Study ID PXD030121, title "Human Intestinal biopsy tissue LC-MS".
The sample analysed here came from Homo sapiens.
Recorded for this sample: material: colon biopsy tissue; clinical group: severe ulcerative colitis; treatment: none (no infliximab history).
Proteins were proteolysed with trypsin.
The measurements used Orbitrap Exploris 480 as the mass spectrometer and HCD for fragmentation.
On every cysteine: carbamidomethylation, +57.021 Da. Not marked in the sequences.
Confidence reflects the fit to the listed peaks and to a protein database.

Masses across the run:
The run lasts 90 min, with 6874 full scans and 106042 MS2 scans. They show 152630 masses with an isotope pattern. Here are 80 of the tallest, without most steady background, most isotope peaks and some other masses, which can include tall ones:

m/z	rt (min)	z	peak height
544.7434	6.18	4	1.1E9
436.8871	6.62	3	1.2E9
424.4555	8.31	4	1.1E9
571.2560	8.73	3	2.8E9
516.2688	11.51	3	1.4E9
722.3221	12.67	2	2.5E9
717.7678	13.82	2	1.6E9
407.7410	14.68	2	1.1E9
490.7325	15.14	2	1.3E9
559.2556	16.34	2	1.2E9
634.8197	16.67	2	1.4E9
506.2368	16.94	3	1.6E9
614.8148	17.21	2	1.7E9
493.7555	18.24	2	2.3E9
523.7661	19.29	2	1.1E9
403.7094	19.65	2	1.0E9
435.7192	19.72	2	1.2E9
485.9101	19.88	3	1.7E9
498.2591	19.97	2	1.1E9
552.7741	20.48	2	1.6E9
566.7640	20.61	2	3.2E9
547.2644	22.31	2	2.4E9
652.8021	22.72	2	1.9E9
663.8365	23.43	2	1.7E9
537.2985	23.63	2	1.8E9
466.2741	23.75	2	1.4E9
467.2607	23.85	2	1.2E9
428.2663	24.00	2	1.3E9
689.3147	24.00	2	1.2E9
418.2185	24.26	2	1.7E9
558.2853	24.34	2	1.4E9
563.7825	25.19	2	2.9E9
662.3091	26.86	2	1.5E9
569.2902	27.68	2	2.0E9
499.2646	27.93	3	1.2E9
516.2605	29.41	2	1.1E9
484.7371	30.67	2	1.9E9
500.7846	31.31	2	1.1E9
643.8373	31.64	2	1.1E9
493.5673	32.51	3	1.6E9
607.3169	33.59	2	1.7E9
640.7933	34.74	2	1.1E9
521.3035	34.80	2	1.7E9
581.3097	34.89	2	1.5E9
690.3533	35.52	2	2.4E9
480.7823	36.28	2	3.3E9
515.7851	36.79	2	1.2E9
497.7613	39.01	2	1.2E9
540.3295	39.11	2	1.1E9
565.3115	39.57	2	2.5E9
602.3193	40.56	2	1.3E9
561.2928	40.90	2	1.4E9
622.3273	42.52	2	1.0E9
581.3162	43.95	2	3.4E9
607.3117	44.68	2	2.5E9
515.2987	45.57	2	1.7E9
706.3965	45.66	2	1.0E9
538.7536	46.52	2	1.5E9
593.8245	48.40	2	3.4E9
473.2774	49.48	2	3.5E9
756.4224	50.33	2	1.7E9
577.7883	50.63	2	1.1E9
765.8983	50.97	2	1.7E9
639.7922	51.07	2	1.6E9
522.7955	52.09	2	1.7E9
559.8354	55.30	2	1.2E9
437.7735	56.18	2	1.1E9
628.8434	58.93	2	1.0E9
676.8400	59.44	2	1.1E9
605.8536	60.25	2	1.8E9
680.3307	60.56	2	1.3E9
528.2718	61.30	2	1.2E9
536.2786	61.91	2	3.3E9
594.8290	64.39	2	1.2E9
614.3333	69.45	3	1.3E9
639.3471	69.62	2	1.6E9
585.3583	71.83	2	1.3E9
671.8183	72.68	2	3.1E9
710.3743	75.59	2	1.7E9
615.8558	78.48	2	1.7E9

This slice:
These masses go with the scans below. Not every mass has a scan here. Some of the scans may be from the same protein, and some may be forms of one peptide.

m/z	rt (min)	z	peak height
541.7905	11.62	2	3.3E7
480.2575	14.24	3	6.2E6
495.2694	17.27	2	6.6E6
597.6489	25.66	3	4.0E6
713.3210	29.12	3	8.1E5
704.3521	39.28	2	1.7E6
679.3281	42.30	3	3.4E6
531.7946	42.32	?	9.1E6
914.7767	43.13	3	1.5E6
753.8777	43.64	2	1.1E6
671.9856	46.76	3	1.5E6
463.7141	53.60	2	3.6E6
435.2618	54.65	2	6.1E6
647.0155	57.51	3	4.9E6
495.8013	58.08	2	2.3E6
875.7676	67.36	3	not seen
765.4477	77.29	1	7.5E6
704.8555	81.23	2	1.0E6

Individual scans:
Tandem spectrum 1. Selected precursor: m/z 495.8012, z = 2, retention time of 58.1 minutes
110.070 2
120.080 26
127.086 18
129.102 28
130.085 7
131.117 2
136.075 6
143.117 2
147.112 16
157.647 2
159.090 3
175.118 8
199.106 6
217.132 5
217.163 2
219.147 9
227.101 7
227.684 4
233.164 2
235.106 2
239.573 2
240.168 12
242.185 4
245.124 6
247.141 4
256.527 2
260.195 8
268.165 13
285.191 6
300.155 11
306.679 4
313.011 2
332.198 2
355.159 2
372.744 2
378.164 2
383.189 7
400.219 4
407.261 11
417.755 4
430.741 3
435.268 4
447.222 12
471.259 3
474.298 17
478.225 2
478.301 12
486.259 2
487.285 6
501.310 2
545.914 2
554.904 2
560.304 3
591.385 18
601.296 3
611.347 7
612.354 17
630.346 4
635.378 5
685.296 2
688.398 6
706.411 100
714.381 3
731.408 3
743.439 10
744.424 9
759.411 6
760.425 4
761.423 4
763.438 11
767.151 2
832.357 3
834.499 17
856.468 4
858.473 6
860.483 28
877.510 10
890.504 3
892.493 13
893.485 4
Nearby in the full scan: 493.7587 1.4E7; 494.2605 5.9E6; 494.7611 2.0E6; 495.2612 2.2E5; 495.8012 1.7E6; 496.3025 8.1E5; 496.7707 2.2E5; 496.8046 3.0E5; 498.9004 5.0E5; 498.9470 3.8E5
Proposed peptides:
1. LK(carb)DLAFLK (probable)
2. (carb)-LKDLAFLK (unlikely)
Positional isomers that this scan does not fully resolve.
Fragment ions, taking the likeliest candidate: y6 at 706.411, y7-NH3 at 860.483, y1-H2O at 129.102, imm(F) at 120.080, y5 at 591.385, y1 at 147.112, b2-NH3 at 268.165, internal DLAF at 447.222, y4 at 478.301, y3 at 407.261, internal DLA at 300.155, y7 at 877.510, y2 at 260.195, y1-NH3 at 130.085, b3-NH3 at 383.189, parent-NH3²⁺ at 487.285, y6-H2O at 688.398, b2 at 285.191, y2-H2O at 242.185, b3 at 400.219, b6-NH3 at 714.381, b6 at 731.408, internal LAF at 332.198

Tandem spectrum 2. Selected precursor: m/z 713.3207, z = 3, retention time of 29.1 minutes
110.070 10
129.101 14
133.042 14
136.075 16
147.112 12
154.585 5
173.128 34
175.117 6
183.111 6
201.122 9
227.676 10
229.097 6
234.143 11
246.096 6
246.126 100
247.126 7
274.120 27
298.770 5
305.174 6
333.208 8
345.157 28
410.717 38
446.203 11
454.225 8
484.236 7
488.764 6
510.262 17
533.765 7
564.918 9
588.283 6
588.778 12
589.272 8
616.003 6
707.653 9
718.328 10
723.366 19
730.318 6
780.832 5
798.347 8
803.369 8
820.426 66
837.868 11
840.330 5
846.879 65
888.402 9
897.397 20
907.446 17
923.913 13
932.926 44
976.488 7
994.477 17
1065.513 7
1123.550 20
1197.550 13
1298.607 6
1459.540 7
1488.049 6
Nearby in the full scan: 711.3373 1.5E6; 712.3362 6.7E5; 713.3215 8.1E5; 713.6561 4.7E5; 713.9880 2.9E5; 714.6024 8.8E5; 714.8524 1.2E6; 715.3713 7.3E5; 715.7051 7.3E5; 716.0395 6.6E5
Proposed peptides:
1. CLATPCHTSGHICYFVSK (confident)
Fragment ions: a2 at 246.126, y14²⁺ at 846.879, y16²⁺ at 932.926, b3 at 345.157, b2 at 274.120, y15²⁺ at 897.397, imm(Y) at 136.075, a1 at 133.042, y1-H2O at 129.101, y16-H2O²⁺ at 923.913, y10 at 1197.550, y1 at 147.112, y14-H2O²⁺ at 837.868, b4 at 446.203, y2 at 234.143, y12²⁺ at 718.328, imm(H) at 110.070, y15-H2O²⁺ at 888.402, parent-NH3³⁺ at 707.653, y3 at 333.208, y13²⁺ at 798.347, y6 at 803.369, y11 at 1298.607, b7 at 840.330

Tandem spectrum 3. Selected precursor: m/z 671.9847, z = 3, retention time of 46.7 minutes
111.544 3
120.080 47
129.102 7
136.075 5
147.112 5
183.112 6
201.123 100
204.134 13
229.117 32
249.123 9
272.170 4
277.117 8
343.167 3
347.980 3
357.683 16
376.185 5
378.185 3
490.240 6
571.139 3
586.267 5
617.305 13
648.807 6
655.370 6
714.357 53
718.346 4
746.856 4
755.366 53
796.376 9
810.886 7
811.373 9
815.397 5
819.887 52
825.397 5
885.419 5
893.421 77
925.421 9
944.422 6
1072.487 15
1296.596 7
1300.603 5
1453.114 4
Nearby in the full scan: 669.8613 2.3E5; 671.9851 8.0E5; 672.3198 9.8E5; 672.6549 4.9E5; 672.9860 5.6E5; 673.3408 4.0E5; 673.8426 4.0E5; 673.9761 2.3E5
Proposed peptides:
1. DLFEGRPPMEQPPCGVGK (confident)
Fragment ions: a2 at 201.123, y16²⁺ at 893.421, y7 at 714.357, y14²⁺ at 755.366, y15²⁺ at 819.887, imm(F) at 120.080, b2 at 229.117, y7²⁺ at 357.683, y2 at 204.134, y6 at 617.305, y15-NH3²⁺ at 811.373, internal FE-CO at 249.123, b17-H2O²⁺ at 925.421, internal FE at 277.117, y12 at 1296.596, y15-H2O²⁺ at 810.886, y1-H2O at 129.102, internal FEGR at 490.240, y12²⁺ at 648.807, b11 at 1300.603, y1 at 147.112, b7 at 815.397, b3 at 376.185, b6 at 718.346, y14-NH3²⁺ at 746.856

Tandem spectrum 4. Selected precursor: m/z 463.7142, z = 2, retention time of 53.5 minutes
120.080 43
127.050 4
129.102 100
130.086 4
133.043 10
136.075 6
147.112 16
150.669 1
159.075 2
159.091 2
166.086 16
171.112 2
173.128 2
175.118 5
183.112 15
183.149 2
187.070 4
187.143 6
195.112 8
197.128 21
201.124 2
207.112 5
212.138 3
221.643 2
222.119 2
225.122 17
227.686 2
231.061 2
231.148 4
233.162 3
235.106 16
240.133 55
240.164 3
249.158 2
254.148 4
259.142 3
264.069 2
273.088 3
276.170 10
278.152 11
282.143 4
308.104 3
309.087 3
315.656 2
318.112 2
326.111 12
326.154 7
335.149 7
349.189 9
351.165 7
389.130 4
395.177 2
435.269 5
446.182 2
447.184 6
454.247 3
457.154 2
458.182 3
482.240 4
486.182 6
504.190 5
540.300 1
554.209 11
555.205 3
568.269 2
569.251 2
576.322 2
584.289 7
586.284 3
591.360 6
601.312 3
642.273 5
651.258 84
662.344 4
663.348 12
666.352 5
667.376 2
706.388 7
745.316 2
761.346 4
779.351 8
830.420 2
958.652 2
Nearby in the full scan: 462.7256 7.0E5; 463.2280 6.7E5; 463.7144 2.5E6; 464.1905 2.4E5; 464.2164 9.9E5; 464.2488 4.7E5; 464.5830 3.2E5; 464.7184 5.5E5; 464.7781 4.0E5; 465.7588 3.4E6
Proposed peptides:
1. FKPPMCF (confident)
Fragment ions: y5 at 651.258, imm(F) at 120.080, y1 at 166.086, y2 at 326.111, y4 at 554.209, imm(C(cam)) at 133.043, b2 at 276.170, y6 at 779.351, b5-NH3 at 584.289, internal PPM at 326.154, internal PPMC at 486.182, internal PMC at 389.130, b6 at 761.346, b5 at 601.312, y2-H2O at 308.104, internal KPPM at 454.247, b2-NH3 at 259.142, y3 at 457.154

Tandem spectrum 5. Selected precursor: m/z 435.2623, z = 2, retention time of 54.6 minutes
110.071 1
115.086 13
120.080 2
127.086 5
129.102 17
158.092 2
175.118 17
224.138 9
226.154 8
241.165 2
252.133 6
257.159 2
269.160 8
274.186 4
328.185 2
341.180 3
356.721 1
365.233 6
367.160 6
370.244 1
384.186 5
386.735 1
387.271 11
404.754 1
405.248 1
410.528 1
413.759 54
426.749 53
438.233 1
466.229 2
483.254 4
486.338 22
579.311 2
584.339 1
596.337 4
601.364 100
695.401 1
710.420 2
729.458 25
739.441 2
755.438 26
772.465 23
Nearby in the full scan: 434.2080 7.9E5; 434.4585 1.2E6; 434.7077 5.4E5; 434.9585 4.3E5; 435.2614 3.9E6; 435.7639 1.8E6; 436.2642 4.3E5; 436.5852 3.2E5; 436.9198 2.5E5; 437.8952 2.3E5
Proposed peptides: none found

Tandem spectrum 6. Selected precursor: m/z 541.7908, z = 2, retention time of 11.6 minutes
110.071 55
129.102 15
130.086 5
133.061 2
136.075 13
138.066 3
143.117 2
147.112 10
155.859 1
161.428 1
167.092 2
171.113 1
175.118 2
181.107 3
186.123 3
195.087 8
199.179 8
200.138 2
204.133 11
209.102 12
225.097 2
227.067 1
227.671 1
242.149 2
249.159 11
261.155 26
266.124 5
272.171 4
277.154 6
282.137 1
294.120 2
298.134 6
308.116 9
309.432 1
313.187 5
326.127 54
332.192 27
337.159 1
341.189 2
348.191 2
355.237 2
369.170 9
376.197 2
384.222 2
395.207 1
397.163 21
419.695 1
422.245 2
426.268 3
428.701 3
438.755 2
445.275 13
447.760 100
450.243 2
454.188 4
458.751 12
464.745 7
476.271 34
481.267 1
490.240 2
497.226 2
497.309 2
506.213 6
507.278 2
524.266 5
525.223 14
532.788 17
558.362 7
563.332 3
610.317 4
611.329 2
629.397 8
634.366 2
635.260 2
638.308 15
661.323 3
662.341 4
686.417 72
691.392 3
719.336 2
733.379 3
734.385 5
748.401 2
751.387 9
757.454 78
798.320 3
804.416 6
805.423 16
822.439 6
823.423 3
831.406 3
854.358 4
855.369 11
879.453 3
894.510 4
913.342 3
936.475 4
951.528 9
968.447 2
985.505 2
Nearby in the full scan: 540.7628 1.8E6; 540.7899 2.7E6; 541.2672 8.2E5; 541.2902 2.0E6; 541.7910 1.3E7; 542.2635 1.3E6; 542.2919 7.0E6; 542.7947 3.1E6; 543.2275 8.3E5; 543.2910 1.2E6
Proposed peptides:
1. MGHAGAIIAGGK (confident)
Fragment ions: y10²⁺ at 447.760, y9 at 757.454, y8 at 686.417, imm(H) at 110.071, b3 at 326.127, y11²⁺ at 476.271, y4 at 332.192, y3 at 261.155, b4 at 397.163, parent-H2O²⁺ at 532.788, b7 at 638.308, y1-H2O at 129.102, b6 at 525.223, y5 at 445.275, internal HA at 209.102, y2 at 204.133, y1 at 147.112, b8 at 751.387, a4 at 369.170, b3-H2O at 308.116, y11 at 951.528, y7 at 629.397, internal GH at 195.087, y6 at 558.362, b9-H2O at 804.416, b9 at 822.439, a3 at 298.134, y1-NH3 at 130.086, internal AGAI at 313.187, internal GHA at 266.124, b5 at 454.188, y10 at 894.510, b11 at 936.475, b8-H2O at 733.379, y2-H2O at 186.123, b10 at 879.453, internal HA-CO at 181.107, internal GH-CO at 167.092, internal GAI at 242.149, a6 at 497.226, b8²⁺ at 376.197, internal HAGA at 337.159

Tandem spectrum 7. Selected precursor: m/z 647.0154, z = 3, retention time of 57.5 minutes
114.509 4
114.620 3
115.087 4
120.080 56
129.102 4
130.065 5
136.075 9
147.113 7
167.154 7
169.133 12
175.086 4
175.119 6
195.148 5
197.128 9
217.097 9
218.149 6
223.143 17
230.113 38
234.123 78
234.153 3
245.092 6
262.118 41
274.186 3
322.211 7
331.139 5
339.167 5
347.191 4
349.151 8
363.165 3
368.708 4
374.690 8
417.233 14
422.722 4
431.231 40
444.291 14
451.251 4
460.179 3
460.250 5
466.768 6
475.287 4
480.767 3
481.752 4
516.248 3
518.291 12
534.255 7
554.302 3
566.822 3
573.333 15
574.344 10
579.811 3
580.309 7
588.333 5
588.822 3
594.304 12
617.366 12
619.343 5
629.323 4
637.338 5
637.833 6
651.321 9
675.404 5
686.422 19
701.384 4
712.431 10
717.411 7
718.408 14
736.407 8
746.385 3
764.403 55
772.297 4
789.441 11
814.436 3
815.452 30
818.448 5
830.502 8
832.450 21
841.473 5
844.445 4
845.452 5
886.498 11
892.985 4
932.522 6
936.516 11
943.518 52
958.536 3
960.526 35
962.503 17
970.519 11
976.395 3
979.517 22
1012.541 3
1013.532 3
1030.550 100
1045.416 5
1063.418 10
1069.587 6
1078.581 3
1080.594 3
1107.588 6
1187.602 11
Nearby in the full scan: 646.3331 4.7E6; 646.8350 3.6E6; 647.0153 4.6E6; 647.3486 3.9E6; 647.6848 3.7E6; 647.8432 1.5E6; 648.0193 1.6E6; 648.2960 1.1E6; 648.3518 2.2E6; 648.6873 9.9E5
Proposed peptides:
1. GGQTHLGLPVFNTVK(carb)EAK (probable)
Fragment ions: imm(F) at 120.080, b8 at 764.403, b9²⁺ at 431.231, b10 at 960.526, y8 at 979.517, y7 at 832.450, y8-NH3 at 962.503, y6 at 718.408, b6 at 594.304, y5 at 617.366, y4 at 518.291, y14-H2O²⁺ at 789.441, b7 at 651.321, a8 at 736.407, y1 at 147.113, b11 at 1107.588, y2 at 218.149, y1-H2O at 129.102, y3 at 347.191, y6-NH3 at 701.384, b9-NH3²⁺ at 422.722, y8-NH3²⁺ at 481.752, y9 at 1078.581, b10²⁺ at 480.767, b11²⁺ at 554.302, y7-H2O at 814.436, b8-H2O at 746.385, y10-NH3²⁺ at 579.811, internal FNT at 363.165

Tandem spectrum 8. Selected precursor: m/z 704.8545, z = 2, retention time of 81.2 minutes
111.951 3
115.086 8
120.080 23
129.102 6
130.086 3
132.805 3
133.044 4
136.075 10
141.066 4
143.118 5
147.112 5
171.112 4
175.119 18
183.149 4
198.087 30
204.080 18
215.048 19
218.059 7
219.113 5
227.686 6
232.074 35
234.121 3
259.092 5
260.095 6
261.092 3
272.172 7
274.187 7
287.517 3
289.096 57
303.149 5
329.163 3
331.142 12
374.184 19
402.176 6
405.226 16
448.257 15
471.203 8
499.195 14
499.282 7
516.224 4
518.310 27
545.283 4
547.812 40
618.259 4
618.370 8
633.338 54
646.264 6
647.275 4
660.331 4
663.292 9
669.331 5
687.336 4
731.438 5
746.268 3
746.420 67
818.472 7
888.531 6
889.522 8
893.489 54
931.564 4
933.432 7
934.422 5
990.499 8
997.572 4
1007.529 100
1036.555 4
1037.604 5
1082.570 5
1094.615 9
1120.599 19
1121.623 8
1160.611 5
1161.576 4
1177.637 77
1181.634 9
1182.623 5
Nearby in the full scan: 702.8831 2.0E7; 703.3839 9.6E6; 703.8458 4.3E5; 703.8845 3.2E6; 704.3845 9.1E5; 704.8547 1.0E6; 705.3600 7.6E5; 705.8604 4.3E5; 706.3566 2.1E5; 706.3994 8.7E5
Proposed peptides:
1. ACGLNFIDLMVR (confident)
Fragment ions: y8 at 1007.529, y10 at 1177.637, y6 at 746.420, b3 at 289.096, y5 at 633.338, y7 at 893.489, b2 at 232.074, y4 at 518.310, imm(F) at 120.080, a4 at 374.184, y1 at 175.119, a2 at 204.080, y3 at 405.226, b5-NH3 at 499.195, internal CGL at 331.142, b6 at 663.292, y8-NH3 at 990.499, y2 at 274.187, internal CG at 218.059, b6-NH3 at 646.264, b4 at 402.176, internal GL-CO at 143.118, y11²⁺ at 669.331, y10-NH3 at 1160.611, b5 at 516.224, y11-H2O²⁺ at 660.331, imm(C(cam)) at 133.044, internal GL at 171.112

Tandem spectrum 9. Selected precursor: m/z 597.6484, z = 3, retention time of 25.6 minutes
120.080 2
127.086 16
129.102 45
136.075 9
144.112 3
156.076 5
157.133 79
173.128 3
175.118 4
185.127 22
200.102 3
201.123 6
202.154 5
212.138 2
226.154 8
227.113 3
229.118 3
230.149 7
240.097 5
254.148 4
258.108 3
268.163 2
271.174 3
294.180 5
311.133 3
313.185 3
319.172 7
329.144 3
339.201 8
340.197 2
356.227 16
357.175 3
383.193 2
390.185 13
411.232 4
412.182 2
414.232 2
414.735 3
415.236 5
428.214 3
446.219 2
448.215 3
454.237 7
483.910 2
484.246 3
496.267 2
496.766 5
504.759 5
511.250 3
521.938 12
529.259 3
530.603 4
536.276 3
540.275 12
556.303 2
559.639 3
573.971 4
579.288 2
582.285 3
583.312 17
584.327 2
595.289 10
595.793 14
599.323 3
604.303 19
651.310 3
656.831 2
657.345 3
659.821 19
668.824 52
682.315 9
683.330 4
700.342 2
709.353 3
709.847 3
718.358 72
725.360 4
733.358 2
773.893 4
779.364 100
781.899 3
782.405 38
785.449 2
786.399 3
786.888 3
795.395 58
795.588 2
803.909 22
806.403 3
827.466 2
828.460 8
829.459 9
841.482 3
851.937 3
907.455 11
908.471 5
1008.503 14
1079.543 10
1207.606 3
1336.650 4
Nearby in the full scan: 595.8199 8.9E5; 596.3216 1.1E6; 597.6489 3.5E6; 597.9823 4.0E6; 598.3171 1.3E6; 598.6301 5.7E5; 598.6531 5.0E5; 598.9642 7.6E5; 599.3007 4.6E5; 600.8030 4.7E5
Proposed peptides:
1. AIK(carb)VEQATKPSFESGR (probable)
Fragment ions: y7 at 779.364, a2 at 157.133, y13²⁺ at 718.358, y14-NH3²⁺ at 795.395, y12²⁺ at 668.824, y14²⁺ at 803.909, b2 at 185.127, y11²⁺ at 604.303, y12-H2O²⁺ at 659.821, b3 at 356.227, y11-NH3²⁺ at 595.793, y9 at 1008.503, y7²⁺ at 390.185, y10²⁺ at 540.275, y8 at 907.455, y5 at 595.289, y10 at 1079.543, y6 at 682.315, internal KP at 226.154, b3-NH3 at 339.201, internal TK at 230.149, y3 at 319.172, y8²⁺ at 454.237, internal VE-CO at 201.123, internal TK-CO at 202.154, internal EQ-H2O at 240.097, y9²⁺ at 504.759, y15³⁺ at 573.971, y12 at 1336.650, y1 at 175.118, internal VEQA at 428.214, y11 at 1207.606, y15-NH3²⁺ at 851.937, y14³⁺ at 536.276, y13-NH3²⁺ at 709.847, internal EQ at 258.108, internal VEQ at 357.175, internal EQA at 329.144, internal VE at 229.118, y4 at 448.215, y13-H2O²⁺ at 709.353, internal QA at 200.102, internal KPS at 313.185, internal EQA-H2O at 311.133, internal K(carb)V at 271.174, internal TK-H2O at 212.138, imm(F) at 120.080, internal TKPS at 414.232

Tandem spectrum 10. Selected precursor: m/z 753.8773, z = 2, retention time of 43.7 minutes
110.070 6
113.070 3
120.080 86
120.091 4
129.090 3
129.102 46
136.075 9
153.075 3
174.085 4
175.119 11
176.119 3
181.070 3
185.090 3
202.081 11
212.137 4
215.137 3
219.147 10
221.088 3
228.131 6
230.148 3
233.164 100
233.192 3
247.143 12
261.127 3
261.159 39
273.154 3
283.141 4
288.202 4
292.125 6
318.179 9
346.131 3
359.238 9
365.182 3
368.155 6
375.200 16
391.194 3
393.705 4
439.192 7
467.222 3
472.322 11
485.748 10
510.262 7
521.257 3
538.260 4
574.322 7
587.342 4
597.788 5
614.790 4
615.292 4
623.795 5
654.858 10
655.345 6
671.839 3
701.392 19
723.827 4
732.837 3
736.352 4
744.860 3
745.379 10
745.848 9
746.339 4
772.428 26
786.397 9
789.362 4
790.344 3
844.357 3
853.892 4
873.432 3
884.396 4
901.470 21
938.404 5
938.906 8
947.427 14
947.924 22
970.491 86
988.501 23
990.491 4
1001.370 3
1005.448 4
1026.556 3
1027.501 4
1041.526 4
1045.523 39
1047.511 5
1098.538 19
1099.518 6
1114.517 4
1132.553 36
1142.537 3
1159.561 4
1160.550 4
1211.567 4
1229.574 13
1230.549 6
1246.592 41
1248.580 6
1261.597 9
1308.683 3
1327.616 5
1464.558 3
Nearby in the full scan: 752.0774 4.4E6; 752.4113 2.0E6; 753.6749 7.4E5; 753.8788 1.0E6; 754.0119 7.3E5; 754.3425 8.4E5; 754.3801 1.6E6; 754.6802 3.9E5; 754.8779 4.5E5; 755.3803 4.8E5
Proposed peptides:
1. FLNSGSEANDLALR (confident)
Fragment ions: a2 at 233.164, y9-H2O at 970.491, imm(F) at 120.080, y12 at 1246.592, y10 at 1045.523, b2 at 261.159, y11 at 1132.553, y7 at 772.428, y9 at 988.501, y8 at 901.470, y6 at 701.392, b3 at 375.200, y12-NH3 at 1229.574, internal NS at 202.081, y1 at 175.119, y4 at 472.322, y9-H2O²⁺ at 485.748, y3 at 359.238, y12-NH3²⁺ at 615.292, internal NS-CO at 174.085, y2 at 288.202, internal NSGS at 346.131

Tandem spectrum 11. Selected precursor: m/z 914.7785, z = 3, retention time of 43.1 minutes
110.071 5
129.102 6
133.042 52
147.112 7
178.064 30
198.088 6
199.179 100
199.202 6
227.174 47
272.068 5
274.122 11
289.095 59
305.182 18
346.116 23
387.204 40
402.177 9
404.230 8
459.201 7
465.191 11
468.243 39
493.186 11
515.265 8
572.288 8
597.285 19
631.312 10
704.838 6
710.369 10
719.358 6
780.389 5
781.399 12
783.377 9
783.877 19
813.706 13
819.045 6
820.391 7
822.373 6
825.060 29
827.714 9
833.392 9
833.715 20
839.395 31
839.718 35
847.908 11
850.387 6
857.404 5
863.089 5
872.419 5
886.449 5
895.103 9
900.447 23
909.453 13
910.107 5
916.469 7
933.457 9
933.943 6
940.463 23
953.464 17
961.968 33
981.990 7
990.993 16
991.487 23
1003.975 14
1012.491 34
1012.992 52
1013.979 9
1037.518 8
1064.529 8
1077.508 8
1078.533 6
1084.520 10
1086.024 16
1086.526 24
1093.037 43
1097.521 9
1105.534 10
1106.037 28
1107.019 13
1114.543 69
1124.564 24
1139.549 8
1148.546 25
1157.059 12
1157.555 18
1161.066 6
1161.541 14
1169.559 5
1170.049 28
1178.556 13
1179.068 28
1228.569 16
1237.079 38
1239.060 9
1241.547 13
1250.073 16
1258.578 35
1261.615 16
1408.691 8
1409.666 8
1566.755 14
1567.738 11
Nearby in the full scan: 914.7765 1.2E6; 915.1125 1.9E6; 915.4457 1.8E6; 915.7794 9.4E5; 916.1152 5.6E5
Proposed peptides:
1. IICQGFTGK(carb)QGTFHSQQALEYGTK (probable)
Fragment ions: a2 at 199.179, y20²⁺ at 1114.543, internal CQ at 289.095, imm(C(cam)) at 133.042, y18²⁺ M+1 at 1012.992, b2 at 227.174, b3 at 387.204, y4 at 468.243, y22²⁺ at 1258.578, y18²⁺ at 1012.491, y17²⁺ at 961.968, y15-NH3²⁺ at 839.395, y20-NH3²⁺ at 1106.037, y21-NH3²⁺ at 1170.049, y10 at 1124.564, y19²⁺ M+1 at 1086.526, internal CQG at 346.116, y5 at 597.285, y14²⁺ at 783.877, y3 at 305.182, y17-NH3²⁺ at 953.464, y11 at 1261.615, y22-NH3²⁺ at 1250.073, y19²⁺ at 1086.024, y14 at 1566.755, y18-NH3²⁺ at 1003.975, y21²⁺ at 1178.556, y8 at 909.453, y7 at 781.399, internal IC at 274.122, y15²⁺ at 847.908, internal CQGF at 493.186, y11²⁺ at 631.312, y20-H2O²⁺ at 1105.534, y6 at 710.369, internal ICQ at 402.177, y16²⁺ at 933.457, b4 at 515.265, b19-H2O²⁺ at 1064.529, b5 at 572.288, y9 at 1037.518, y12 at 1408.691, y19-NH3²⁺ at 1077.508, internal ICQG at 459.201, y1 at 147.112, b7 at 820.391, b6 at 719.358, y1-H2O at 129.102, y12²⁺ at 704.838, y21-H2O²⁺ at 1169.559, imm(H) at 110.071

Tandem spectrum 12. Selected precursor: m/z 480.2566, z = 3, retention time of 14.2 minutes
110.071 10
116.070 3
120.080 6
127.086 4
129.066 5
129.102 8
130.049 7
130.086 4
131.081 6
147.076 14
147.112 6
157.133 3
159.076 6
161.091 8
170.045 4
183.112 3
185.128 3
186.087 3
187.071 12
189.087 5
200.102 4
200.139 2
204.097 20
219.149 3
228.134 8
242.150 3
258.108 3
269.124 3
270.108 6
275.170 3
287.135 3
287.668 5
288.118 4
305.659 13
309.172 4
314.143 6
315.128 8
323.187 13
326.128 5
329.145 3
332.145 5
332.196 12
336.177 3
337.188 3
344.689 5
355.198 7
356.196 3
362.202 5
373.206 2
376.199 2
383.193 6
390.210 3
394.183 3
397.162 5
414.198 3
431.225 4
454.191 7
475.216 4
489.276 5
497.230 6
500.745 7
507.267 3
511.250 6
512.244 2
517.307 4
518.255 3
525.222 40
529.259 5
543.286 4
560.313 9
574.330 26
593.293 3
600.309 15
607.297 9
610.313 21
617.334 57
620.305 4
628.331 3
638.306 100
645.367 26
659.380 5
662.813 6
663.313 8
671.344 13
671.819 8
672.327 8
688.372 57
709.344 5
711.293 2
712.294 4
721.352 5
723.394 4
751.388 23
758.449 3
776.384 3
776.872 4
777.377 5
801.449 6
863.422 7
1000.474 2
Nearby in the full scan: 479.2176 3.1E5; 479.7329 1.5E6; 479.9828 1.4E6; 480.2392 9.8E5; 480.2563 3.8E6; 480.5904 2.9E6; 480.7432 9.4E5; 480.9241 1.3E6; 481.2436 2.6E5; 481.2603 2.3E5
Compared with scan 6, this peptide measures about 356.18 Da heavier. The peaks in common include scan 6's b3, b4, b6, b7, b8, b8²⁺ and y1. Moved by the same mass: that scan's y2 to 560.313 (y6 here), y3 to 617.334 (y7 here), y4 to 688.372 (y8 here), y5 to 801.449 (y9 here).
Proposed peptides:
1. MGHAGAIIAGGK(carb)GGAK (probable)
Fragment ions: b7 at 638.306, y7 at 617.334, y8 at 688.372, b6 at 525.222, b8 at 751.388, a7 at 610.313, y7-NH3 at 600.309, y8-NH3 at 671.344, imm(H) at 110.071, y6 at 560.313, y1-H2O at 129.102, y1 at 147.112, a6 at 497.230, y9 at 801.449, y8²⁺ at 344.689, b4 at 397.162, internal AG at 129.066, b3 at 326.128, y1-NH3 at 130.086, y7²⁺ at 309.172, b10-H2O²⁺ at 431.225, y6-NH3 at 543.286, a8 at 723.394, internal AGA at 200.102, internal AI at 185.128, internal AI-CO at 157.133, y8-NH3²⁺ at 336.177, internal AGG at 186.087, y3 at 275.170, internal GAI at 242.150, b8²⁺ at 376.199, y2-H2O at 200.139

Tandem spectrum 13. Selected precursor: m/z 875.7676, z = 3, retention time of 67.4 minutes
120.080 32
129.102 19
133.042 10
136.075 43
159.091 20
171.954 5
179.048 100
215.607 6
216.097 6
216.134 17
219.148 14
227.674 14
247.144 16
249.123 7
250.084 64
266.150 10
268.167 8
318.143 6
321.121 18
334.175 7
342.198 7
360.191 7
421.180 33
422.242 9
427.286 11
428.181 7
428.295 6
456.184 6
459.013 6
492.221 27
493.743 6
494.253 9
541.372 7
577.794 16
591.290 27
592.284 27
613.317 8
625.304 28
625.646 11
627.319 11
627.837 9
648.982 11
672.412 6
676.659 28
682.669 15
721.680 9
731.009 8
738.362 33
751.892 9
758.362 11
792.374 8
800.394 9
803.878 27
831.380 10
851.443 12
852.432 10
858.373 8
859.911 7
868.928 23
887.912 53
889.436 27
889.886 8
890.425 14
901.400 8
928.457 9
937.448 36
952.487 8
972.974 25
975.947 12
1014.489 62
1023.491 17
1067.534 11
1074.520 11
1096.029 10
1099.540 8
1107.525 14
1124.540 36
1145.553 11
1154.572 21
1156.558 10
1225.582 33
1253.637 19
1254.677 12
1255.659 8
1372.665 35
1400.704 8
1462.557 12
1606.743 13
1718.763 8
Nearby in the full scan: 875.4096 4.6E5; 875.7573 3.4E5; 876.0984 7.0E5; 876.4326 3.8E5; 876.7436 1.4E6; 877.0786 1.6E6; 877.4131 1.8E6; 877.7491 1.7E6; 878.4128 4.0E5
Proposed peptides:
1. FVSKPGGSEPPAVFTGDTLFVAGCGK (confident)
Fragment ions: y11 at 1124.540, y13 at 1372.665, y12 at 1225.582, y4 at 421.180, y7 at 738.362, imm(F) at 120.080, b9 at 889.436, y5 at 492.221, y6 at 591.290, y17²⁺ at 868.928, b12 at 1154.572, b13 at 1253.637, y1-H2O at 129.102, b2 at 247.144, b12²⁺ at 577.794, y11-NH3 at 1107.525, a2 at 219.148, y8 at 851.443, y10 at 1067.534, b13²⁺ at 627.319, imm(C(cam)) at 133.042, internal PPA at 266.150, internal PAV at 268.167, b14 at 1400.704, y9 at 952.487, b3 at 334.175, b10²⁺ at 493.743

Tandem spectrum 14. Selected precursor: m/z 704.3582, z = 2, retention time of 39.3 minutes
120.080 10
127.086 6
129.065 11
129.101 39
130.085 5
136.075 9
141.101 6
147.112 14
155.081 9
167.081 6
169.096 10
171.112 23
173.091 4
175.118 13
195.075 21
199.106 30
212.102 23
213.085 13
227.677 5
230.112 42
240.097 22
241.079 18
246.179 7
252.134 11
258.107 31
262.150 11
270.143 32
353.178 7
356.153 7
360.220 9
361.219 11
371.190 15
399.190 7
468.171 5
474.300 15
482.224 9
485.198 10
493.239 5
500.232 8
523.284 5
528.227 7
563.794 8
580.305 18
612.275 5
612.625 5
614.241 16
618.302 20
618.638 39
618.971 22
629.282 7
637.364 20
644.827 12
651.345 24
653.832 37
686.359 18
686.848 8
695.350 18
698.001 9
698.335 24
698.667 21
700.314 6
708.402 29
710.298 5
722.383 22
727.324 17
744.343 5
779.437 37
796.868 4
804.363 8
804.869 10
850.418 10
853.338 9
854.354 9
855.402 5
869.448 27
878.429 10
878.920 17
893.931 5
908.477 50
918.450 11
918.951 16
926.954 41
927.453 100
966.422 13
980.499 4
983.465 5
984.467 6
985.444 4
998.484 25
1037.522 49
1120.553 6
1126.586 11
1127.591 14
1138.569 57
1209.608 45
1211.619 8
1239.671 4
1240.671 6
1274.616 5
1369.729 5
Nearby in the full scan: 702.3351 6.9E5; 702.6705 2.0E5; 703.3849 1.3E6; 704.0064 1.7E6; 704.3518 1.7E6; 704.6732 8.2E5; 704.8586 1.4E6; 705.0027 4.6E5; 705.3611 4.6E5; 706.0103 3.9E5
Proposed peptides:
1. TPATEEAAYLVSR (confident)
Fragment ions: y10 at 1138.569, y8 at 908.477, y9 at 1037.522, y11 at 1209.608, y12²⁺ at 653.832, y7 at 779.437, b3 at 270.143, b2 at 199.106, y6 at 708.402, a2 at 171.112, y5 at 637.364, parent-H2O²⁺ at 695.350, b4 at 371.190, y4 at 474.300, y1 at 175.118, y12-H2O²⁺ at 644.827, b3-H2O at 252.134, y2 at 262.150, y3 at 361.219, imm(Y) at 136.075, b5-H2O at 482.224, b5 at 500.232, internal PATEE at 528.227, b4-H2O at 353.178, b6 at 629.282, y10-H2O at 1120.553, b7 at 700.314
Looks chimeric with: QEPGSNEEIKEFAAGYNVK/3 at m/z 704.01, with y1 at 147.112, y2 at 246.179, b2 at 258.107, y3 at 360.220, y4 at 523.284, y5 at 580.305, y6 at 651.345, y7 at 722.383, y8 at 869.448, y9 at 998.484, y10 at 1126.586, y11 at 1239.671

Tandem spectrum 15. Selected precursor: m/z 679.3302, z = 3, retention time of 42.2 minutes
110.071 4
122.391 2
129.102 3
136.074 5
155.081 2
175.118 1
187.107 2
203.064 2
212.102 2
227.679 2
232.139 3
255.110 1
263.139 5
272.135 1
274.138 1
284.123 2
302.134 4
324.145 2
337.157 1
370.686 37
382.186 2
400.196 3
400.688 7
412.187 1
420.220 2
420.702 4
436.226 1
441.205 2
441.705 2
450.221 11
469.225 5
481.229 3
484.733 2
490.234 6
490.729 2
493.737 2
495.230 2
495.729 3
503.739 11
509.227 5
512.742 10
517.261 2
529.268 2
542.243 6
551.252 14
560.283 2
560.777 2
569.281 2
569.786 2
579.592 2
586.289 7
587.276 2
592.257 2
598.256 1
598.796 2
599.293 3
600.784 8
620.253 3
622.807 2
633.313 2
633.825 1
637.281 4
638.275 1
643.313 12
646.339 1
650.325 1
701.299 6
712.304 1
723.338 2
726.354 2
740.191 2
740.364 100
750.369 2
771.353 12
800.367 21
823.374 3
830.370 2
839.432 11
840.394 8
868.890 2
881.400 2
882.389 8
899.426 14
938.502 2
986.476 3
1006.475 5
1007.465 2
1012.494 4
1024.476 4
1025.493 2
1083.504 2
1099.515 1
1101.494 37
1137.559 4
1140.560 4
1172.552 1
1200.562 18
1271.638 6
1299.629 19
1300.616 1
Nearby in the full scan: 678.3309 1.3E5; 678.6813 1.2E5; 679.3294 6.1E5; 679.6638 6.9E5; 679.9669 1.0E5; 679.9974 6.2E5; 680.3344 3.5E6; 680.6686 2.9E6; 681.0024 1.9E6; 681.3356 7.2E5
Proposed peptides:
1. KPFHTDNPSIQGQWHPF (confident)
Fragment ions: y6 at 771.353, b9-H2O²⁺ at 503.739, b9²⁺ at 512.742, y7-NH3 at 882.389, b7 at 840.394, b8²⁺ at 469.225, b9-H2O at 1006.475, y2 at 263.139, imm(H) at 110.071, y8 at 1012.494, b9 at 1024.476, b7²⁺ at 420.702, b10 at 1137.559, b7-NH3 at 823.374, y3 at 400.196, b10-H2O²⁺ at 560.283, b9-NH3 at 1007.465, y10²⁺ at 598.796, b6 at 726.354, b10²⁺ M+1 at 569.786, y3-H2O at 382.186, b10²⁺ at 569.281, b11²⁺ at 633.313, b10-NH3²⁺ at 560.777, b7-NH3²⁺ at 412.187, y9 at 1099.515, internal PFHTD at 598.256, internal PFHTDN at 712.304

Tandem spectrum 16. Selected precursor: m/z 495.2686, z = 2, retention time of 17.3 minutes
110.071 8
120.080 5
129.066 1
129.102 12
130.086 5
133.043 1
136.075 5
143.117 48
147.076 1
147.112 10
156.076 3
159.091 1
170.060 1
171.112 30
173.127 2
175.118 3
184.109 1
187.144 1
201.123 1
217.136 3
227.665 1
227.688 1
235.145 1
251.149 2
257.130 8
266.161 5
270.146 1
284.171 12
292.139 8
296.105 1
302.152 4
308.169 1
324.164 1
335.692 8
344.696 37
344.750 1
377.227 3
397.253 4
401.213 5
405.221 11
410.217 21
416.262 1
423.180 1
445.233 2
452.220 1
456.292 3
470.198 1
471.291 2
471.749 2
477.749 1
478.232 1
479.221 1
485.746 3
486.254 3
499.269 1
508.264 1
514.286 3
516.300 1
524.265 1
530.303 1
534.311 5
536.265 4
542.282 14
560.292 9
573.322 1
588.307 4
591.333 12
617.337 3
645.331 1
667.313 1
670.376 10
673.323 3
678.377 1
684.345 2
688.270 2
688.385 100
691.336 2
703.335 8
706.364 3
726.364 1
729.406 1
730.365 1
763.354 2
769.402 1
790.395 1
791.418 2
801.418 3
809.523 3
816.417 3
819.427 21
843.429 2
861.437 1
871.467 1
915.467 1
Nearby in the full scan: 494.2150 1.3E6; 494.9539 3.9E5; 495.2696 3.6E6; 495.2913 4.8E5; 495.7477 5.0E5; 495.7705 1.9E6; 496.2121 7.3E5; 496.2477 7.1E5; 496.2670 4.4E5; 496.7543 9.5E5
Proposed peptides:
1. GIMPGHIHK (confident)
Fragment ions: y6 at 688.385, a2 at 143.117, y6²⁺ at 344.696, b2 at 171.112, y7 at 819.427, y7²⁺ at 410.217, internal PGHIH at 542.282, y1-H2O at 129.102, y2 at 284.171, y5 at 591.333, internal PGHI at 405.221, y1 at 147.112, imm(H) at 110.071, internal PGH at 292.139, y2-H2O at 266.161, y1-NH3 at 130.086, y4 at 534.311, y3 at 397.253, b3 at 302.152, b7 at 706.364, internal HI at 251.149, b8 at 843.429, y4-H2O at 516.300, internal MPGH at 423.180, internal GHI at 308.169, a7 at 678.377

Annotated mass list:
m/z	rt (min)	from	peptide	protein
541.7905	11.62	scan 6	MGHAGAIIAGGK	SUCLG1
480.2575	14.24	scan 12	MGHAGAIIAGGK(carb)GGAK	SUCLG1
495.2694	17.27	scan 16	GIMPGHIHK	SUCLG1
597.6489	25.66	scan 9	AIK(carb)VEQATKPSFESGR	RBMX
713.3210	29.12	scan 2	CLATPCHTSGHICYFVSK	HAGH
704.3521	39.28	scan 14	TPATEEAAYLVSR	PHYKPL
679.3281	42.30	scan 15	KPFHTDNPSIQGQWHPF	MRPL43
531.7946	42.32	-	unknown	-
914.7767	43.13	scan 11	IICQGFTGK(carb)QGTFHSQQALEYGTK	SUCLG1
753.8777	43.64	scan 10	FLNSGSEANDLALR	PHYKPL
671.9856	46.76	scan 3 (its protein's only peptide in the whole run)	DLFEGRPPMEQPPCGVGK	TCEAL1 (rests on one peptide)
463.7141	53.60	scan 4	FKPPMCF	PHYKPL
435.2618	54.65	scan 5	unknown	-
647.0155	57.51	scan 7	GGQTHLGLPVFNTVK(carb)EAK	SUCLG1
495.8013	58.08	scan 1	LK(carb)DLAFLK (site uncertain)	SLC35A4
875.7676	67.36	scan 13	FVSKPGGSEPPAVFTGDTLFVAGCGK	HAGH
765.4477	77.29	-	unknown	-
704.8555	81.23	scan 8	ACGLNFIDLMVR	VAT1L

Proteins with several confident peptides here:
- Scans 2 and 13: 2 peptides of Hydroxyacylglutathione hydrolase, mitochondrial (HAGH, Q16775). These scans cover residues 152-191 of its 308 residues.
- Scans 4, 10 and 14: 3 peptides of 5-phosphohydroxy-L-lysine phospho-lyase (PHYKPL, Q8IUZ5). These scans cover residues 109-122, 379-391 and 411-417 of its 450 residues.
- Scans 6, 7, 11, 12 and 16: 5 peptides of Succinate--CoA ligase [ADP/GDP-forming] subunit alpha, mitochondrial (SUCLG1, P53597). These scans cover residues 58-81, 91-108, 184-192 and 297-312 of its 346 residues.